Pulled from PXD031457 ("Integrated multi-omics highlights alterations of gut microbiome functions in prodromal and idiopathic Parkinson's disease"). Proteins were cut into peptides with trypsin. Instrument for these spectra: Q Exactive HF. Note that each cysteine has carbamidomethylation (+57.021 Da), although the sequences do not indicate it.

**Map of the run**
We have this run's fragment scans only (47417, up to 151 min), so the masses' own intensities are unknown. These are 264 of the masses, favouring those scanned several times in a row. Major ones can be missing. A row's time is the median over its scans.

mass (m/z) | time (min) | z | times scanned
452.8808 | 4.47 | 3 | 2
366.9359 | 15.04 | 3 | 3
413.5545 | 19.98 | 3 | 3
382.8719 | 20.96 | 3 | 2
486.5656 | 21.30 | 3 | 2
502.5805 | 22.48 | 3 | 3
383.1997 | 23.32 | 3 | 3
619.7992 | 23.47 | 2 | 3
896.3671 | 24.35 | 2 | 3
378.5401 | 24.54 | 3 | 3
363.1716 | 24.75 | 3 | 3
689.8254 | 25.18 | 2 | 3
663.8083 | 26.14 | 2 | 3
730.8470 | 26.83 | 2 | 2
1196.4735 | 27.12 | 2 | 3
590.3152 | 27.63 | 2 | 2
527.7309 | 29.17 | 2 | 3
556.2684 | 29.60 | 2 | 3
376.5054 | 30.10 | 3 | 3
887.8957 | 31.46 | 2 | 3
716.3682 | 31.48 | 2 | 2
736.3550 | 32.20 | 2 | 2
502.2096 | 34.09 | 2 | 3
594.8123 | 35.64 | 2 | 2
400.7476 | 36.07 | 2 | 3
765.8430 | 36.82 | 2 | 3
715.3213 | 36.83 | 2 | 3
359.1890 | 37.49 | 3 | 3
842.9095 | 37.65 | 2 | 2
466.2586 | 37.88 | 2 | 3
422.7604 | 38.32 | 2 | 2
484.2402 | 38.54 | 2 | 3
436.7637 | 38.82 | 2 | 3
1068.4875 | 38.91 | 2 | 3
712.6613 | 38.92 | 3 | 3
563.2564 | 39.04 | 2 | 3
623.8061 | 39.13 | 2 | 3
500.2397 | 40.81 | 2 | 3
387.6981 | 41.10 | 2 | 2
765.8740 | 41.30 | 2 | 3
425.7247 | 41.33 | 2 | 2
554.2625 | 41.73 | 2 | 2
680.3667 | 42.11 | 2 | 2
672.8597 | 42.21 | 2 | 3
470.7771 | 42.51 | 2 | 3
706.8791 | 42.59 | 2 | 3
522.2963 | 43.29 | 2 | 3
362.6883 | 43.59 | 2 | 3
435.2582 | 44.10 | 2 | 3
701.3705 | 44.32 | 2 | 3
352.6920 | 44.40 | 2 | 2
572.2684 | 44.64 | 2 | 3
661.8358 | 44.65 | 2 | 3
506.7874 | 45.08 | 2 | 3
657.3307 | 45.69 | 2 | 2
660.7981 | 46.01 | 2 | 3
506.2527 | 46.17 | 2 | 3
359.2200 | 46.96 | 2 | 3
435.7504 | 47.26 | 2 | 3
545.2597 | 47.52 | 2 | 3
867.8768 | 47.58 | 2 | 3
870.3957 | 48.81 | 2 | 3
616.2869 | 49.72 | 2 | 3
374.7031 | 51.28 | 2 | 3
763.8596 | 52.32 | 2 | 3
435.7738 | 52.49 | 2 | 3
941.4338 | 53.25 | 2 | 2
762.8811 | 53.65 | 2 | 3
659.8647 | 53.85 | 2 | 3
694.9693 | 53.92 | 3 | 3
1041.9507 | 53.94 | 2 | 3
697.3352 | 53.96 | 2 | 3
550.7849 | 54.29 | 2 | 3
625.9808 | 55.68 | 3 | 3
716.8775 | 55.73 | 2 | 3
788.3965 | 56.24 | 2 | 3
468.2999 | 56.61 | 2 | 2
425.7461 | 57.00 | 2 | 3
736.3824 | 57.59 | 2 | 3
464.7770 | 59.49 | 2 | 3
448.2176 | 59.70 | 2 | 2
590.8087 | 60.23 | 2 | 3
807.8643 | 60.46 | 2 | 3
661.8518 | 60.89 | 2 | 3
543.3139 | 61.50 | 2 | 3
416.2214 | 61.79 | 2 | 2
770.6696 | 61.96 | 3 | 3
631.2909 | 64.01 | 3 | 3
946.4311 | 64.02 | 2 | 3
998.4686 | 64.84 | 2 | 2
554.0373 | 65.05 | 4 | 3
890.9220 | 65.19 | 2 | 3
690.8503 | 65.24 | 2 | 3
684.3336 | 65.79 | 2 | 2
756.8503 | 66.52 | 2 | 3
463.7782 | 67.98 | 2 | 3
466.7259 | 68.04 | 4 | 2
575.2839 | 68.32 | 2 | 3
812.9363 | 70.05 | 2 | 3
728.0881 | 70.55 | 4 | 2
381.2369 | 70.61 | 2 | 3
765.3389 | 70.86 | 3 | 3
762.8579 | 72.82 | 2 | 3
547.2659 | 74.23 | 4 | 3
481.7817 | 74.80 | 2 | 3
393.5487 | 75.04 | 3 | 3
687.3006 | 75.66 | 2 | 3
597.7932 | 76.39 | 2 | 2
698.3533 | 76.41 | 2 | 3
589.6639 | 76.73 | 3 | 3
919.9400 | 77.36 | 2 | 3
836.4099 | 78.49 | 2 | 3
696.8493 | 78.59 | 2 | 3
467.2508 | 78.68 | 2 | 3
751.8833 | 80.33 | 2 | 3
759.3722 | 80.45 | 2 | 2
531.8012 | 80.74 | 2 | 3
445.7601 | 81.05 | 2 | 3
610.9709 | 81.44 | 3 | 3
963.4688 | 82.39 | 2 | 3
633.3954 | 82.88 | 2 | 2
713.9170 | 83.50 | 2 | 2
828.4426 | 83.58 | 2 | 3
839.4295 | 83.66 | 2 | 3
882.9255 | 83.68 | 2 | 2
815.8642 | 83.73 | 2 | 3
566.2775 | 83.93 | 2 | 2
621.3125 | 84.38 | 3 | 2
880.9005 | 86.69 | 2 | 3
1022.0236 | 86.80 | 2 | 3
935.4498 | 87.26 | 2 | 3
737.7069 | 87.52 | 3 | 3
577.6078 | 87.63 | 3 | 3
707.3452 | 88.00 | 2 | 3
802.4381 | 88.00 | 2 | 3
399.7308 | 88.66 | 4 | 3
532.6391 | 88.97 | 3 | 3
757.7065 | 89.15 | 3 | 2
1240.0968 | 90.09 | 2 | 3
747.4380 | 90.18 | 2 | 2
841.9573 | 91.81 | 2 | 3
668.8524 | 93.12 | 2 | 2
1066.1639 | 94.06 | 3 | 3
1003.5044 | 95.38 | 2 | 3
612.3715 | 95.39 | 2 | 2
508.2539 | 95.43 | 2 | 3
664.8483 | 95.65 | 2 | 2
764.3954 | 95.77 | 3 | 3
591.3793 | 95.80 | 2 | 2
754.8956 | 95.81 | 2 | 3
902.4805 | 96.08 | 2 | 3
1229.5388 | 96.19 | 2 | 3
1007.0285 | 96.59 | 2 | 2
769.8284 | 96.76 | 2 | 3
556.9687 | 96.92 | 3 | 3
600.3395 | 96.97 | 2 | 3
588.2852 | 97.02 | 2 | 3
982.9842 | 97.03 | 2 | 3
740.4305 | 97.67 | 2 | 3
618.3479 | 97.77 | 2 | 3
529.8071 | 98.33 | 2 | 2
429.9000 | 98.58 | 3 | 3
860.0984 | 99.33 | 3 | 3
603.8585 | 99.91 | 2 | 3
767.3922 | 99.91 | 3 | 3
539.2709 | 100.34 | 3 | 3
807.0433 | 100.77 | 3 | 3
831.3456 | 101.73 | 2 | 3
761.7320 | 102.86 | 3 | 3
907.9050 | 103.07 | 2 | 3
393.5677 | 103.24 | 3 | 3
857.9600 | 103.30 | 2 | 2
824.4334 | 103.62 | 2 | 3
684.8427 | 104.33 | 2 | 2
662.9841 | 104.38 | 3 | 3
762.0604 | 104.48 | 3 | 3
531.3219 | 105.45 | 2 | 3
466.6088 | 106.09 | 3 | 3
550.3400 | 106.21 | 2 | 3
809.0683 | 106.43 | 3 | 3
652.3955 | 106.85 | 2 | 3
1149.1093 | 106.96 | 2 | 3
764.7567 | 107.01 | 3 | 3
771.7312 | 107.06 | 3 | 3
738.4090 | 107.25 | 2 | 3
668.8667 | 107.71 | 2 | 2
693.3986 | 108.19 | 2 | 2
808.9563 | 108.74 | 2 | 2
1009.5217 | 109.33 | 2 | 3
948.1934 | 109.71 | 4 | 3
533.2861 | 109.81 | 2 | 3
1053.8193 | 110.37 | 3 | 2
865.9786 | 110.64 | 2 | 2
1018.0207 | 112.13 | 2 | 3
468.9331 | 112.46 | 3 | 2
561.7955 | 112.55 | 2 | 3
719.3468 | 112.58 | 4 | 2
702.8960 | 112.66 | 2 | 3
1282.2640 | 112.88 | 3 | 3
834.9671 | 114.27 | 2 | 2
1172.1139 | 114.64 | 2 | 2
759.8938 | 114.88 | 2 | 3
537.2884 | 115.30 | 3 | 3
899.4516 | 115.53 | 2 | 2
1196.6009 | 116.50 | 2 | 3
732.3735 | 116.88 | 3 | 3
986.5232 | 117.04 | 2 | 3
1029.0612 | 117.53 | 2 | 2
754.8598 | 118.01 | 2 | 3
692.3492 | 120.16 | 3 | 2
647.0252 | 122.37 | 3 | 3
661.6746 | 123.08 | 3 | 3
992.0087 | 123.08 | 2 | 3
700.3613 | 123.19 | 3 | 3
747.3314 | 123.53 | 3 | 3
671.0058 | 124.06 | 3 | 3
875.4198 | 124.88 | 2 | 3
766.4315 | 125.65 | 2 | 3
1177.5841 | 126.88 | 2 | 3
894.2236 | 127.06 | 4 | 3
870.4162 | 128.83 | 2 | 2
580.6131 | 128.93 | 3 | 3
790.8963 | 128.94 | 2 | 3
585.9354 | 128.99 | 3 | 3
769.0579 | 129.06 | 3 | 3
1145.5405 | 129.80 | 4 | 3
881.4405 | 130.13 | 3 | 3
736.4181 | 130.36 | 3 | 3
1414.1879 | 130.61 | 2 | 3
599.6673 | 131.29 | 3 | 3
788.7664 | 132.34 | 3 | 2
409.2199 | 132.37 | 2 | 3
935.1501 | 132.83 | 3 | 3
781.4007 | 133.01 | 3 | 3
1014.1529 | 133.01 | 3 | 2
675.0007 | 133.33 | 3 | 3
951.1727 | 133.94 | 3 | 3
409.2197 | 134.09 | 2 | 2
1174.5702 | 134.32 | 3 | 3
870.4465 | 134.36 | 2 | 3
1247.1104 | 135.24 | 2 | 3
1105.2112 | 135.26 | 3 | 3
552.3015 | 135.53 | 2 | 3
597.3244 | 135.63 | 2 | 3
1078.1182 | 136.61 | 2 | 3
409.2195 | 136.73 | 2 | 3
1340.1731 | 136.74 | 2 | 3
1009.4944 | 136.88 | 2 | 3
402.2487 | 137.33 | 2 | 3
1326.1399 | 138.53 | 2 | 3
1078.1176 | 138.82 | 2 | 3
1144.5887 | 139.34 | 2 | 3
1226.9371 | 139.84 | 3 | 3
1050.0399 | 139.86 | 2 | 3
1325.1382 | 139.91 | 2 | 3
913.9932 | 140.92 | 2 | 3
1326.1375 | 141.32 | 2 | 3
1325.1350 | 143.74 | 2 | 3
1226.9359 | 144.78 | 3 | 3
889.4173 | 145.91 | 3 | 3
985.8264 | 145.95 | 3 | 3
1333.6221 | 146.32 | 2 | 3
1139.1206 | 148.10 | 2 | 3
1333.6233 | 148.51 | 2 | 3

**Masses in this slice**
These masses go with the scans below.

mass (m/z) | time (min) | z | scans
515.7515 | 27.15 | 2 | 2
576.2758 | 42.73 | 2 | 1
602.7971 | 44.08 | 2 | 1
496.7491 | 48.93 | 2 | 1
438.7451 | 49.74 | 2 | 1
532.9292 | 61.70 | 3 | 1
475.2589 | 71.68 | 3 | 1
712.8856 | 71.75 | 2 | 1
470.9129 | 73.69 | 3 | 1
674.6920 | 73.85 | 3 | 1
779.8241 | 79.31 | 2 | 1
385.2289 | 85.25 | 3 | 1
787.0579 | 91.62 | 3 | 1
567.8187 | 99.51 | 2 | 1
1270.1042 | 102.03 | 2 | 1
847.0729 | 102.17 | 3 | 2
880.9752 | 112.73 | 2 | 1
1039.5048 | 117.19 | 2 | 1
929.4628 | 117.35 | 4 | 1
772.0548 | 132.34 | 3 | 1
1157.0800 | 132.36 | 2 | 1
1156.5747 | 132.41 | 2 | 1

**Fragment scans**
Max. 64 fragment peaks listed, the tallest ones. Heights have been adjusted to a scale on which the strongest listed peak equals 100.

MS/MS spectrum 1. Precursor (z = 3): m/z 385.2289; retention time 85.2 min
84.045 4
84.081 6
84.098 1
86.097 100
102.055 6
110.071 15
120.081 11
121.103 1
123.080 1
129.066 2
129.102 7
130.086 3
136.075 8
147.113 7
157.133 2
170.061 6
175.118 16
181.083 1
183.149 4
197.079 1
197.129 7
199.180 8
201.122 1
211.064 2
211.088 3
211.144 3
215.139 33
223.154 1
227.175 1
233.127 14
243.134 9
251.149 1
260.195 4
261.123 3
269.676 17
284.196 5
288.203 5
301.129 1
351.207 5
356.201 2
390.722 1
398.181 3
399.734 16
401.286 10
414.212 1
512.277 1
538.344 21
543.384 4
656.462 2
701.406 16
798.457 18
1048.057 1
Identified fragments:
175.118: y1 +R
288.203: y2 +L
401.286: y3 +I
538.344: y4 +H
269.676: y4^2+
701.406: y5 +Y
351.207: y5^2+
798.457: y6 +P
399.734: y6^2+
243.134: b2 +LE
215.139: a2
183.149: internal LP-28
199.180: internal IL-28
211.144: internal LP
223.154: internal HI-28
227.175: internal IL
233.127: internal PY-28
251.149: internal HI
261.123: internal PY
301.129: internal YH
398.181: internal PYH
414.212: internal YHI
84.045: imm E-18
86.097: imm L/I
102.055: imm E
110.071: imm H
136.075: imm Y
Matches:
* LELPYHILR (99%)

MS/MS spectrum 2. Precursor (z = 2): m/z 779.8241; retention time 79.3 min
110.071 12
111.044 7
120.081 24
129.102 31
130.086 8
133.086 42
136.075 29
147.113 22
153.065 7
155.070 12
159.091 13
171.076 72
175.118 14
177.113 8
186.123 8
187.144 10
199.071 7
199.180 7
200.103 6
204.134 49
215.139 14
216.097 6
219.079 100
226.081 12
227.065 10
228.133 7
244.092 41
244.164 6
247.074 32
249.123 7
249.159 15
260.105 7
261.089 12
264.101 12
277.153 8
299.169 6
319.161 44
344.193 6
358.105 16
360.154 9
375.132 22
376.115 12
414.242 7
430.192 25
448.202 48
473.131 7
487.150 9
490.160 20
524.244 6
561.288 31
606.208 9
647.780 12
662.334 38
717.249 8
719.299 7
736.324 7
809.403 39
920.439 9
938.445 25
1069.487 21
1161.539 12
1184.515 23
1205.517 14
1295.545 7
Identified fragments:
147.113: y1 +K
204.134: y2 +G
561.288: y5 +VQ(deam)E
662.334: y6 +T
809.403: y7 +F
938.445: y8 +E
1069.487: y9 +M
1184.515: y10 +D
247.074: b2 +DM
375.132: b3 +Q
490.160: b4 +D
129.102: y1-18
130.086: y1-17
186.123: y2-18
920.439: y8-18
1295.545: y11-17
647.780: y11-18^2+
358.105: b3-17
473.131: b4-17
219.079: a2
216.097: internal QD-28
244.092: internal QD
249.123: internal FT
260.105: internal MQ
261.089: internal ME
376.115: internal DME
120.081: imm F
Matches:
* DMQDMEFTVQ(deam)EGK (95%)

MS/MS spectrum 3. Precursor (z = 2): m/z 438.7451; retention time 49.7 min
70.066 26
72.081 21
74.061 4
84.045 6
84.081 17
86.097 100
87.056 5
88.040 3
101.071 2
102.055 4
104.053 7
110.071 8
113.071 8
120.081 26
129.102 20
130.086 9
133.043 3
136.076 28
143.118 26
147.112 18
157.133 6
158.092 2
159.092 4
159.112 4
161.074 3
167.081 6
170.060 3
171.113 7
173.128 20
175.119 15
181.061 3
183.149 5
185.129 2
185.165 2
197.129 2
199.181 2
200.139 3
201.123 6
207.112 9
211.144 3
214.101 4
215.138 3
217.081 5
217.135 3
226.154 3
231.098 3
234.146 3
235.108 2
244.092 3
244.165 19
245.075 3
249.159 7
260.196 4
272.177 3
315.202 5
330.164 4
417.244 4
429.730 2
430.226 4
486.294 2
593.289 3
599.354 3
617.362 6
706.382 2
Identified fragments: none
Matches: not identified

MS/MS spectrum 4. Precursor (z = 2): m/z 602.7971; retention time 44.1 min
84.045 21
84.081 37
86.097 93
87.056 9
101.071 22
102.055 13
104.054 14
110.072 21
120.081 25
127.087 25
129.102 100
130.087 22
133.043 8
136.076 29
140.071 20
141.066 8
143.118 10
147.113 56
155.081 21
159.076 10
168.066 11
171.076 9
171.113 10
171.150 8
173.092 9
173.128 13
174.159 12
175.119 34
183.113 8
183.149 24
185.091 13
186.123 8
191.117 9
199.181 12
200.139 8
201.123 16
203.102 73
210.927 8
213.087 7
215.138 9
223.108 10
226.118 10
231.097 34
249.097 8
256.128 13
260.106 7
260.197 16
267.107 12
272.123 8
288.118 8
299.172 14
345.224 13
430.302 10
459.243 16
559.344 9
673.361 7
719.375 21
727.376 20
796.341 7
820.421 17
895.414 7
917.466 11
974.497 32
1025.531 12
Identified fragments:
147.113: y1 +K
260.197: y2 +I
430.302: y4 +GI
559.344: y5 +E
719.375: y6 +C
820.421: y7 +T
917.466: y8 +P
459.243: y8^2+
974.497: y9 +G
231.097: b2 +TE
288.118: b3 +G
129.102: y1-18
130.087: y1-17
213.087: b2-18
203.102: a2
256.128: internal GPT
84.045: imm E-18
84.081: imm K-17
86.097: imm L/I
102.055: imm E
133.043: imm C(cam)
Matches:
* TEGPTCEGIIK (99%)

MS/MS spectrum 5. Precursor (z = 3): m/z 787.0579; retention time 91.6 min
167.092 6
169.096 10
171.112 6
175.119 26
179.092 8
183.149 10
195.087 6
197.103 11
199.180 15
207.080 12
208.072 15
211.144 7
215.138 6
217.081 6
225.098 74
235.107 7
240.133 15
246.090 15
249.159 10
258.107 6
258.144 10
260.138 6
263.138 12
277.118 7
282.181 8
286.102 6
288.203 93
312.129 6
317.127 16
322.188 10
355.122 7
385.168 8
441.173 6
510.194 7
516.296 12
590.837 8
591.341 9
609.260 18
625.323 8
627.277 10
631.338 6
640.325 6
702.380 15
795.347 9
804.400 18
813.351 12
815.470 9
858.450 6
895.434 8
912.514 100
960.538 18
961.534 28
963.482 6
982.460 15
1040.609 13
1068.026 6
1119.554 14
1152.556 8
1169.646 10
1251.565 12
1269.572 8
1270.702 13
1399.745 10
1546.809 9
Identified fragments:
175.119: y1 +R
288.203: y2 +I
631.338: y5 +VED
702.380: y6 +A
815.470: y7 +L
912.514: y8 +P
1040.609: y9 +K
1169.646: y10 +E
1270.702: y11 +T
1399.745: y12 +E
1546.809: y13 +F
1068.026: y18^2+
225.098: b2 +SH
312.129: b3 +S
441.173: b4 +E
627.277: b6 +SV
813.351: b7 +W
510.194: b5-18
609.260: b6-18
795.347: b7-18
197.103: a2
171.112: internal AV
183.149: internal PL-28
211.144: internal PL
217.081: internal SE
240.133: internal EK-18
258.144: internal EK
277.118: internal FE
282.181: internal PLA
625.323: internal PLAVED
Matches:
* SHSESVWFETEKPLAVEDIR (99%)

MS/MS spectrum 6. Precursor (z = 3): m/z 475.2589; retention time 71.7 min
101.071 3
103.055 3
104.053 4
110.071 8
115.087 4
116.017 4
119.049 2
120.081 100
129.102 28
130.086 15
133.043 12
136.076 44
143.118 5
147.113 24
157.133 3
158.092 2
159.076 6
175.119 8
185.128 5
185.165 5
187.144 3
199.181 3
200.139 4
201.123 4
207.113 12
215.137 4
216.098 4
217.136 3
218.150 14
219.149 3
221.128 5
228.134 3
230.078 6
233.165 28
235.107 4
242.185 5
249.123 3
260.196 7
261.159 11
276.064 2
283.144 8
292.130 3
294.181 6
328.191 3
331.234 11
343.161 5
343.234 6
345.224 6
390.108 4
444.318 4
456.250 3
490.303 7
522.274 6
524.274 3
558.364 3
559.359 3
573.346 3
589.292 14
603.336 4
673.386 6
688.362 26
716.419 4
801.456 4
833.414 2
Identified fragments:
147.113: y1 +K
218.150: y2 +A
331.234: y3 +L
444.318: y4 +I
558.364: y5 +N
673.386: y6 +D
833.414: y7 +C
242.185: b2 +KL
343.234: b3 +T
490.303: b4 +F
129.102: y1-18
130.086: y1-17
200.139: y2-18
201.123: y2-17
328.191: y6-18^2+
343.161: internal DNI
390.108: internal CDN
120.081: imm F
133.043: imm C(cam)
Matches:
* KLTFTCDNILAK (99%)

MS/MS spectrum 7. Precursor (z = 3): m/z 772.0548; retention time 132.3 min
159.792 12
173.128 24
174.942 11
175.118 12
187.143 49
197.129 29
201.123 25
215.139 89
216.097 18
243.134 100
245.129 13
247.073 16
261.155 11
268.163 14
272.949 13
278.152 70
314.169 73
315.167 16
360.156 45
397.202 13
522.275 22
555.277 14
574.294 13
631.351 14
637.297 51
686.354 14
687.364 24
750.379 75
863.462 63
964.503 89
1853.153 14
Identified fragments:
278.152: y2 +MK
522.275: y4 +MI
637.297: y5 +D
750.379: y6 +L
863.462: y7 +L
964.503: y8 +T
243.134: b2 +IE
314.169: b3 +A
686.354: b7
574.294: y10-17^2+
215.139: a2
173.128: internal SI-28
201.123: internal SI
245.129: internal MI
247.073: internal DM
360.156: internal LDM
687.364: b7 isotope
Matches:
* IEALTSAMEDSSITLLDMIMK via the M+2 peak (90%)

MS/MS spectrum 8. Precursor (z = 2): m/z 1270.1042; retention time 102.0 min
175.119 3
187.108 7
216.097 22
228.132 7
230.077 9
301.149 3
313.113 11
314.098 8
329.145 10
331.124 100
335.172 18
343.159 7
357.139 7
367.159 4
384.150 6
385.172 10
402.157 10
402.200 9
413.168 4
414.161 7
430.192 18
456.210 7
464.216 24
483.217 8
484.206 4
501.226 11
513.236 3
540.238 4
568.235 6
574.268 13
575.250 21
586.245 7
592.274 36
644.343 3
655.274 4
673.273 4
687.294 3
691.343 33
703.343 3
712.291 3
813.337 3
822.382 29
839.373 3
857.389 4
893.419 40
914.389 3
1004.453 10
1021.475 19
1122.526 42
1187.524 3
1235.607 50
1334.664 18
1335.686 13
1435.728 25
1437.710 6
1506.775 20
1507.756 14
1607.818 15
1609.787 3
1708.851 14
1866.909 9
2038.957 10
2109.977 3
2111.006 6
Identified fragments:
335.172: y3 +GMK
464.216: y4 +E
592.274: y5 +Q
691.343: y6 +V
822.382: y7 +M
893.419: y8 +A
1021.475: y9 +Q
1122.526: y10 +T
1235.607: y11 +L
1334.664: y12 +V
1435.728: y13 +T
1506.775: y14 +A
1607.818: y15 +T
1708.851: y16 +T
1866.909: y18 +GT
2038.957: y20 +GD
216.097: b2 +TN
331.124: b3 +D
430.192: b4 +V
501.226: b5 +A
673.273: b7 +GD
574.268: y5-18
575.250: y5-17
1004.453: y9-17
313.113: b3-18
314.098: b3-17
413.168: b4-17
483.217: b5-18
484.206: b5-17
540.238: b6-18
655.274: b7-18
712.291: b8-18
813.337: b9-18
914.389: b10-18
1187.524: b13-18
228.132: internal VQ
230.077: internal ND
301.149: internal TQA
329.145: internal NDV
343.159: internal DVAG
Matches:
* TNDVAGDGTTTATVLTQAMVQEGMK (99%)

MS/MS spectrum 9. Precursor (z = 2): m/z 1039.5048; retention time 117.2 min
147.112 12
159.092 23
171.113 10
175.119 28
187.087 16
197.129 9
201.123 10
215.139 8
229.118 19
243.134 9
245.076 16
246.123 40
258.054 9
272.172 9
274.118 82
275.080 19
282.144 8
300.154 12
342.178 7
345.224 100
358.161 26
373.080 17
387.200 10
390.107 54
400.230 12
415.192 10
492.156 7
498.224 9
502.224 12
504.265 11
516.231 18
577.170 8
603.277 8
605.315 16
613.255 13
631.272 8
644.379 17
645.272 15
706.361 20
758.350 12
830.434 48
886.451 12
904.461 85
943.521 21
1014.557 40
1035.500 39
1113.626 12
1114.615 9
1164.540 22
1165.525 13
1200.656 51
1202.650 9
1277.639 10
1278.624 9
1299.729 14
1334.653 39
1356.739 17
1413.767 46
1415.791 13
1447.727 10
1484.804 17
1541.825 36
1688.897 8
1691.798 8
Identified fragments:
175.119: y1 +R
345.224: y3 +GL
644.379: y6 +LAD
830.434: y8 +GE
943.521: y9 +I
1014.557: y10 +A
1113.626: y11 +V
1200.656: y12 +S
1299.729: y13 +V
1356.739: y14 +G
1413.767: y15 +G
1484.804: y16 +A
1541.825: y17 +G
1688.897: y18 +F
275.080: b2 +CN
390.107: b3 +D
258.054: b2-17
373.080: b3-17
577.170: b5-17
171.113: internal VA
215.139: internal EL-28
243.134: internal EL
282.144: internal IGE-18
300.154: internal IGE
Matches:
* CNDFGAGGVSVAIGELADGLR (99%)

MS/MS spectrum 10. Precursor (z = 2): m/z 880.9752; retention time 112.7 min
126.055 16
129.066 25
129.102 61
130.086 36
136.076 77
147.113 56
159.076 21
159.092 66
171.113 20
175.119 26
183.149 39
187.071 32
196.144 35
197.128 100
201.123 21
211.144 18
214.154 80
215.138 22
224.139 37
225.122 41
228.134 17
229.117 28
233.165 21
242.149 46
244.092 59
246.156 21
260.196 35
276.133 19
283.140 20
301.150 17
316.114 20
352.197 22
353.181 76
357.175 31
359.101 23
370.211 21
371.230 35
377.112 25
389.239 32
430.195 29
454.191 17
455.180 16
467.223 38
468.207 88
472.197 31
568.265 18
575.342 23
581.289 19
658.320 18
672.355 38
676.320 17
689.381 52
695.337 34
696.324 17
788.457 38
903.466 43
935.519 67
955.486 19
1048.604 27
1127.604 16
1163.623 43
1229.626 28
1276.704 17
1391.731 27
Identified fragments:
147.113: y1 +K
260.196: y2 +I
389.239: y3 +E
575.342: y5 +SV
689.381: y6 +N
788.457: y7 +V
935.519: y8 +F
1048.604: y9 +I
1163.623: y10 +D
1276.704: y11 +L
1391.731: y12 +D
242.149: b2 +QL
370.211: b3 +Q
129.102: y1-18
130.086: y1-17
371.230: y3-18
672.355: y6-17
224.139: b2-18
225.122: b2-17
352.197: b3-18
353.181: b3-17
467.223: b4-18
468.207: b4-17
581.289: b5-17
695.337: b6-18
696.324: b6-17
955.486: b8-18
214.154: a2
201.123: internal DL-28
229.117: internal DL
244.092: internal QD
283.140: internal VNS-18
301.150: internal VNS
357.175: internal LQD
430.195: internal NSVE
Matches:
* QLQDLDIFVNSVEIK (99%)

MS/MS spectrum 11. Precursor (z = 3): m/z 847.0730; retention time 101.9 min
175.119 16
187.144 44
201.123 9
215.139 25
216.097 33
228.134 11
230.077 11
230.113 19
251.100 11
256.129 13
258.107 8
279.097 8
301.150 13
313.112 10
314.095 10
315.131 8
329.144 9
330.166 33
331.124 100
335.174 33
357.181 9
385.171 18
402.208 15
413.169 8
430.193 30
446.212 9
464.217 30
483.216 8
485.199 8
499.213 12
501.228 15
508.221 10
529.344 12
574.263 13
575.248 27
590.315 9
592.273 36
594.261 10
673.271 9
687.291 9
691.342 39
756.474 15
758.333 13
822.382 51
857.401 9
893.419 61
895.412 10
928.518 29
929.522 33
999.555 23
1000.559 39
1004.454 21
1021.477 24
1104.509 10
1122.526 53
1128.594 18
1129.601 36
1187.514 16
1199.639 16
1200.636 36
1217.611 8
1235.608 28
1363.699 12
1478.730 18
Same neutral mass as scan 8, at another charge and at about the same time. The peaks in common include scan 8's y4, y5, y6, y7, y8, y9, y10 and y11.
Identified fragments:
335.174: y3 +GMK
464.217: y4 +E
592.273: y5 +Q
691.342: y6 +V
822.382: y7 +M
893.419: y8 +A
1021.477: y9 +Q
1122.526: y10 +T
1235.608: y11 +L
216.097: b2 +TN
331.124: b3 +D
430.193: b4 +V
501.228: b5 +A
673.271: b7 +GD
574.263: y5-18
575.248: y5-17
1004.454: y9-17
1104.509: y10-18
313.112: b3-18
314.095: b3-17
413.169: b4-17
483.216: b5-18
1187.514: b13-18
187.144: internal LT-28
201.123: internal TV
215.139: internal LT
228.134: internal VQ
230.077: internal ND
230.113: internal TQ
258.107: internal QE
301.150: internal TQA
315.131: internal QEG
329.144: internal NDV
Matches:
* TNDVAGDGTTTATVLTQAMVQEGMK (99%)

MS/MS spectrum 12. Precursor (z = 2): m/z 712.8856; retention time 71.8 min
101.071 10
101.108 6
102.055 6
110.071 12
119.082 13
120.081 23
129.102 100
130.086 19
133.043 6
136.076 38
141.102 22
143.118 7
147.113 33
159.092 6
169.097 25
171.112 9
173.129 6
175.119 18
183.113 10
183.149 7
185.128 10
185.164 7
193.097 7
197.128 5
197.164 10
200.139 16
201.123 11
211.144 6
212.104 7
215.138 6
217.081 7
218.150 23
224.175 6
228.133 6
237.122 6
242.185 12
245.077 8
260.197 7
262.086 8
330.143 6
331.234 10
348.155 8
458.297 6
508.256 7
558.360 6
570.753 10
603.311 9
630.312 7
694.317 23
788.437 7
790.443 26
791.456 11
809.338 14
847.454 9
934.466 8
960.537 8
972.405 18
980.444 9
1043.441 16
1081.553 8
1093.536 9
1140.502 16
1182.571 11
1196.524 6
Identified fragments:
147.113: y1 +K
218.150: y2 +A
331.234: y3 +L
558.360: y5 +NI
934.466: y8 +TCD
1182.571: y10 +TF
242.185: b2 +KL
980.444: b8
1093.536: b9 +I
129.102: y1-18
130.086: y1-17
200.139: y2-18
201.123: y2-17
224.175: b2-18
101.108: a1
120.081: imm F
133.043: imm C(cam)
Matches:
* KLTFTCDNILAK via the M+1 peak (99%)

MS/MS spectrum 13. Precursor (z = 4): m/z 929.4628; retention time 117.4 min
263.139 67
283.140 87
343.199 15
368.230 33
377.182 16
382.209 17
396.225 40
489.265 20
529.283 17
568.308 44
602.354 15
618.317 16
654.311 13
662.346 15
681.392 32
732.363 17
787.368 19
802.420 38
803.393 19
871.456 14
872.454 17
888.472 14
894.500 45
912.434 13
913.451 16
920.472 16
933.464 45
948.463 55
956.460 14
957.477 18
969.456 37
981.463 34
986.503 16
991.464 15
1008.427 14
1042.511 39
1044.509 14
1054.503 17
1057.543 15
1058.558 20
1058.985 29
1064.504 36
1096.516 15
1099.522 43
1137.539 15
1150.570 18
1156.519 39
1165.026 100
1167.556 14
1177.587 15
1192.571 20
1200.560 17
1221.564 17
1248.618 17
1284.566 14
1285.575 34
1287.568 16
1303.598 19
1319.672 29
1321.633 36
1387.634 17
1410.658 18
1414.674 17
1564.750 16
Identified fragments:
489.265: y4
602.354: y5 +I
802.420: y7 +AE
933.464: y8 +M
1064.504: y9 +M
1192.571: y10 +Q
1321.633: y11 +E
1058.985: y18^2+
1165.026: y20^2+ +PD
1221.564: y21^2+ +I
343.199: y3-17
1303.598: y11-18
981.463: y17-18^2+
1156.519: y20-17^2+
283.140: internal PQG
377.182: internal VNY
396.225: internal IPQG
568.308: internal PQGITA
Matches:
* TIPQGITALVNYIPDHSAEENKEQMMAEIENVK via the M+2 peak (90%)

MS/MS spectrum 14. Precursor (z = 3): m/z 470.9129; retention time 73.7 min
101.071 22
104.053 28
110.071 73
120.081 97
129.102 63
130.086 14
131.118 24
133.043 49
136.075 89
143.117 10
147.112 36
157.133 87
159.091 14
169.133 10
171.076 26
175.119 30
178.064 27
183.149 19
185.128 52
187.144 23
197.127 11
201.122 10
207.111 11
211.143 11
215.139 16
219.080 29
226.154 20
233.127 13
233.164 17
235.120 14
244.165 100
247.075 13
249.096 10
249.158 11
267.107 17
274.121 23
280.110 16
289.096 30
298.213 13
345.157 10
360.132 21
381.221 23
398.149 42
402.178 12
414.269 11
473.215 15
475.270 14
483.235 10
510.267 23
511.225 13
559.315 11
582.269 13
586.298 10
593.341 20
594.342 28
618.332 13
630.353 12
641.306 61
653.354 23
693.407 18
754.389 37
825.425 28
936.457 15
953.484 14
Identified fragments:
147.112: y1 +K
244.165: y2 +P
381.221: y3 +H
510.267: y4 +E
641.306: y5 +M
754.389: y6 +L
825.425: y7 +A
953.484: y8 +Q
185.128: b2 +LA
298.213: b3 +L
586.298: b5 +CQ
129.102: y1-18
130.086: y1-17
226.154: y2-18
936.457: y8-17
157.133: a2
345.157: internal ALC
360.132: internal CQA
398.149: internal MEH
402.178: internal LCQ
473.215: internal ALCQ
101.071: imm Q
104.053: imm M
110.071: imm H
133.043: imm C(cam)
Matches:
* LALCQALMEHPK (99%)

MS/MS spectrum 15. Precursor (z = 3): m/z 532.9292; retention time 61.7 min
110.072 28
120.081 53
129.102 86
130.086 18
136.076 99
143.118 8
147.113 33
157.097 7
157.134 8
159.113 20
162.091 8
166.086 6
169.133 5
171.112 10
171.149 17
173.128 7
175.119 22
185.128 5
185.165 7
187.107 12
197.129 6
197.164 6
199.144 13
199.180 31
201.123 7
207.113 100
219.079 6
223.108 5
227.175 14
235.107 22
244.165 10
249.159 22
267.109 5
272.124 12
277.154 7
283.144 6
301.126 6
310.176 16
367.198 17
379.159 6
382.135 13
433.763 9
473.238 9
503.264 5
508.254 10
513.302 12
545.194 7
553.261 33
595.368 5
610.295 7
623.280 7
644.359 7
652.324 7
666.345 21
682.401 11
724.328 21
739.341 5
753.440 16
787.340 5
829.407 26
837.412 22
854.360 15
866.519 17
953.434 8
Identified fragments:
147.113: y1 +K
310.176: y2 +Y
473.238: y3 +Y
610.295: y4 +H
739.341: y5 +E
854.360: y6 +D
953.434: y7 +V
513.302: b5
129.102: y1-18
130.086: y1-17
272.124: internal GVD
382.135: internal DEH
545.194: internal DEHY
110.072: imm H
136.076: imm Y
Matches:
* KLGVDMVDEHYYK (99%)

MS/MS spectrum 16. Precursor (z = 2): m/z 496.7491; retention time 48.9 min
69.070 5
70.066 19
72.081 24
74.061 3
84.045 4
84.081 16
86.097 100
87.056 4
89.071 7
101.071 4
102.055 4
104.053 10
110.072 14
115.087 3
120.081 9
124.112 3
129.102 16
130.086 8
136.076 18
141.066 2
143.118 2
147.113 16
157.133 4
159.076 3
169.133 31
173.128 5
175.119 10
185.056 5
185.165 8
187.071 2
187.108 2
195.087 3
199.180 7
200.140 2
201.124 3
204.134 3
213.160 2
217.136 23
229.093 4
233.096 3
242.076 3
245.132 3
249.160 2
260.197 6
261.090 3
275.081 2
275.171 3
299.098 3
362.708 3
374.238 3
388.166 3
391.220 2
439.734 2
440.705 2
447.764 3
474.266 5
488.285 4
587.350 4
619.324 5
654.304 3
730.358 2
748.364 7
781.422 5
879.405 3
Identified fragments:
147.113: y1 +K
260.197: y2 +L
374.238: y3 +N
488.285: y4 +N
619.324: y5 +M
748.364: y6 +E
879.405: y7 +M
245.132: b2 +IM
129.102: y1-18
130.086: y1-17
730.358: y6-18
217.136: a2
84.045: imm E-18
84.081: imm K-17
86.097: imm L/I
87.056: imm N
102.055: imm E
104.053: imm M
Matches:
* IMEMNNLK (99%)

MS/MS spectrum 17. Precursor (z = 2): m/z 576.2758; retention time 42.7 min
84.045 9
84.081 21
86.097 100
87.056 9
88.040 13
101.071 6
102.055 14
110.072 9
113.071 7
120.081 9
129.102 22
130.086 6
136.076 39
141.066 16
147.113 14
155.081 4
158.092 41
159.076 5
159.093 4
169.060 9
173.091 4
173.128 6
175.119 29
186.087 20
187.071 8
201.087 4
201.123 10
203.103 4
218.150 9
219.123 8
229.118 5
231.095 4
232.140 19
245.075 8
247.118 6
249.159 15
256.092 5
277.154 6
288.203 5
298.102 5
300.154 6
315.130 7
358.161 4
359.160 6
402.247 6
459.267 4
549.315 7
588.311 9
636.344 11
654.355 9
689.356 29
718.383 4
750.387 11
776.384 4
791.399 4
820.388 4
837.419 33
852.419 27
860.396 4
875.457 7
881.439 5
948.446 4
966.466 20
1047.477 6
Identified fragments:
175.119: y1 +R
288.203: y2 +I
402.247: y3 +N
549.315: y4 +F
636.344: y5 +S
750.387: y6 +N
837.419: y7 +S
966.466: y8 +E
186.087: b2 +NA
315.130: b3 +E
820.388: y7-17
948.446: y8-18
169.060: b2-17
298.102: b3-17
87.056: a1
158.092: a2
173.091: internal AE-28
201.087: internal AE
84.045: imm E-18
86.097: imm L/I
102.055: imm E
120.081: imm F
Matches:
* NAESNSFNIR (99%)

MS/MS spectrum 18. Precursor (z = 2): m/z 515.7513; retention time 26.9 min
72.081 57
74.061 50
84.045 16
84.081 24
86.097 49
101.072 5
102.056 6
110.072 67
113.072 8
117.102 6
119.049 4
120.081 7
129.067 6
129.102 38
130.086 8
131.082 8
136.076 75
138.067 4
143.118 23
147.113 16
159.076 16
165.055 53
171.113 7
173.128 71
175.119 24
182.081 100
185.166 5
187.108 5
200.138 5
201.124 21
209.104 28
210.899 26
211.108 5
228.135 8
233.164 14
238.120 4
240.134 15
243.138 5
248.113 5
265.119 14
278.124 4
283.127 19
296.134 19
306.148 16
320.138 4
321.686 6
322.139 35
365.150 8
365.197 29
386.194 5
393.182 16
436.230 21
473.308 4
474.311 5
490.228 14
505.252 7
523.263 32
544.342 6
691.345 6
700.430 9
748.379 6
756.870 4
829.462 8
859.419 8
Identified fragments:
182.081: y1 +Y
283.127: y2 +T
228.135: b2 +VQ
365.197: b3 +H
436.230: b4 +A
523.263: b5 +S
691.345: b7 +PA
748.379: b8 +G
265.119: y2-18
322.139: y3-18
393.182: y4-18
490.228: y5-18
211.108: b2-17
505.252: b5-18
200.138: a2
129.067: internal AG
131.082: internal AS-28
159.076: internal AS
209.104: internal HA
278.124: internal HAS-18
296.134: internal HAS
72.081: imm V
74.061: imm T
84.045: imm Q-17
101.072: imm Q
110.072: imm H
136.076: imm Y
Matches:
* VQHASPAGTY (99%)

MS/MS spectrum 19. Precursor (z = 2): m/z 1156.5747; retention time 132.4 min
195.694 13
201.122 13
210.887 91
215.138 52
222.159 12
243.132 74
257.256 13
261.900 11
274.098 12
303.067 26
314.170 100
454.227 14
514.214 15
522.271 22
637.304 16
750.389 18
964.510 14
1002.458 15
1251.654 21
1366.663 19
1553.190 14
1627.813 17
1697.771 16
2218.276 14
Identified fragments:
522.271: y4
637.304: y5 +D
750.389: y6 +L
964.510: y8 +TL
1251.654: y11 +SSI
1366.663: y12 +D
243.132: b2 +IE
314.170: b3 +A
215.138: a2
201.122: internal SI
Matches:
* IEALTSAMEDSSITLLDMIMK (90%)

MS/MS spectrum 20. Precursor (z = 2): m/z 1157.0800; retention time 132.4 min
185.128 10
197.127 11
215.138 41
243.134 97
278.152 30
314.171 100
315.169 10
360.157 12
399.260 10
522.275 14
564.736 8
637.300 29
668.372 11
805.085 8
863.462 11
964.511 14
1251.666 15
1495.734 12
Identified fragments:
278.152: y2 +MK
522.275: y4 +MI
637.300: y5 +D
863.462: y7 +LL
964.511: y8 +T
1251.666: y11 +SSI
1495.734: y13 +ED
243.134: b2 +IE
314.171: b3 +A
215.138: a2
185.128: internal AL
360.157: internal LDM
Matches:
* IEALTSAMEDSSITLLDMIMK via the M+1 peak (90%)

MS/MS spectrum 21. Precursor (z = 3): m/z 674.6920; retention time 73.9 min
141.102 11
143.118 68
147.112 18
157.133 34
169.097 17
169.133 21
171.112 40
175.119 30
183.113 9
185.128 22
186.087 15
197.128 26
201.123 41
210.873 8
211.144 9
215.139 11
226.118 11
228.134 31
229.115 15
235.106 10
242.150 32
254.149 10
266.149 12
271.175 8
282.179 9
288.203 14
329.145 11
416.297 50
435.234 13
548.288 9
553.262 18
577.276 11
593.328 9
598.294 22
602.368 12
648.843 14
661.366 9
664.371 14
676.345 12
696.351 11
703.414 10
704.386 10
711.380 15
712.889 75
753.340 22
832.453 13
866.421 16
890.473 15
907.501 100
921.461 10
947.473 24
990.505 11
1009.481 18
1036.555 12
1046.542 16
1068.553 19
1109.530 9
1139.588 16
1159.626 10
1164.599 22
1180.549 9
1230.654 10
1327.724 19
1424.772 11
Identified fragments:
147.112: y1 +K
416.297: y3 +IR
602.368: y5 +AD
703.414: y6 +T
832.453: y7 +E
947.473: y8 +D
1046.542: y9 +V
1159.626: y10 +L
1230.654: y11 +A
1327.724: y12 +P
664.371: y12^2+
1424.772: y13 +P
712.889: y13^2+
171.112: b2 +GI
228.134: b3 +G
598.294: b8
704.386: y13-17^2+
143.118: a2
186.087: internal GAG
242.150: internal IGA
266.149: internal PPA
282.179: internal PAL
593.328: internal PPALVD
Matches:
* GIGAGAGNPPALVDETADIRK (99%)

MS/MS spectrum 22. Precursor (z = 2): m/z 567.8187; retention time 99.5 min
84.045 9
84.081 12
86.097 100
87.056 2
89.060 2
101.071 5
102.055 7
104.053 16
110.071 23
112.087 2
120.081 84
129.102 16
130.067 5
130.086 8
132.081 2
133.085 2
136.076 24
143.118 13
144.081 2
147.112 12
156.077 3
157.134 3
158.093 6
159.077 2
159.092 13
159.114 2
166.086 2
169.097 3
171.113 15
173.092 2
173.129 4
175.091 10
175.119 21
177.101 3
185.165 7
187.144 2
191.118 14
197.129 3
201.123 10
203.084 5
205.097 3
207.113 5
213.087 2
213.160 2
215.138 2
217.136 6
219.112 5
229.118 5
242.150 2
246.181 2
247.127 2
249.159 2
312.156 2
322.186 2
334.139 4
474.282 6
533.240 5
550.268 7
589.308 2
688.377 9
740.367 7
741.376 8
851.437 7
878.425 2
Identified fragments:
175.119: y1 +R
474.282: y3 +WI
589.308: y4 +D
688.377: y5 +V
851.437: y6 +Y
171.113: b2 +VA
158.093: y1-17
143.118: a2
86.097: imm L/I
112.087: imm R-17
136.076: imm Y
159.092: imm W
Matches:
* VALYVDWIR (90%)

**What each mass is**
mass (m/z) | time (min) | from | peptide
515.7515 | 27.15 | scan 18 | VQHASPAGTY
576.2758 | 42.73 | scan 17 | NAESNSFNIR
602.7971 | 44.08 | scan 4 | TEGPTCEGIIK
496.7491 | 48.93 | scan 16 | IMEMNNLK
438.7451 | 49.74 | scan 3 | unlabelled
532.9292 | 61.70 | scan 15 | KLGVDMVDEHYYK
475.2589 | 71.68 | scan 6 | KLTFTCDNILAK
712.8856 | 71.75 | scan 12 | KLTFTCDNILAK via the M+1 peak
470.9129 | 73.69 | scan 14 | LALCQALMEHPK
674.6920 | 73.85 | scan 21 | GIGAGAGNPPALVDETADIRK
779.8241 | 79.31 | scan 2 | DMQDMEFTVQ(deam)EGK
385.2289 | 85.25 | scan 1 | LELPYHILR
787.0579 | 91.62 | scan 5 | SHSESVWFETEKPLAVEDIR
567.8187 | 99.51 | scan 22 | VALYVDWIR
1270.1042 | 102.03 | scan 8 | TNDVAGDGTTTATVLTQAMVQEGMK
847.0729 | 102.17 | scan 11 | TNDVAGDGTTTATVLTQAMVQEGMK
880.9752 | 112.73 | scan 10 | QLQDLDIFVNSVEIK
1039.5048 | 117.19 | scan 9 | CNDFGAGGVSVAIGELADGLR
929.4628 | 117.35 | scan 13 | TIPQGITALVNYIPDHSAEENKEQMMAEIENVK via the M+2 peak
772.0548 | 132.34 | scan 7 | IEALTSAMEDSSITLLDMIMK via the M+2 peak
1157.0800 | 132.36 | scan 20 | IEALTSAMEDSSITLLDMIMK via the M+1 peak
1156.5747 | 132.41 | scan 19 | IEALTSAMEDSSITLLDMIMK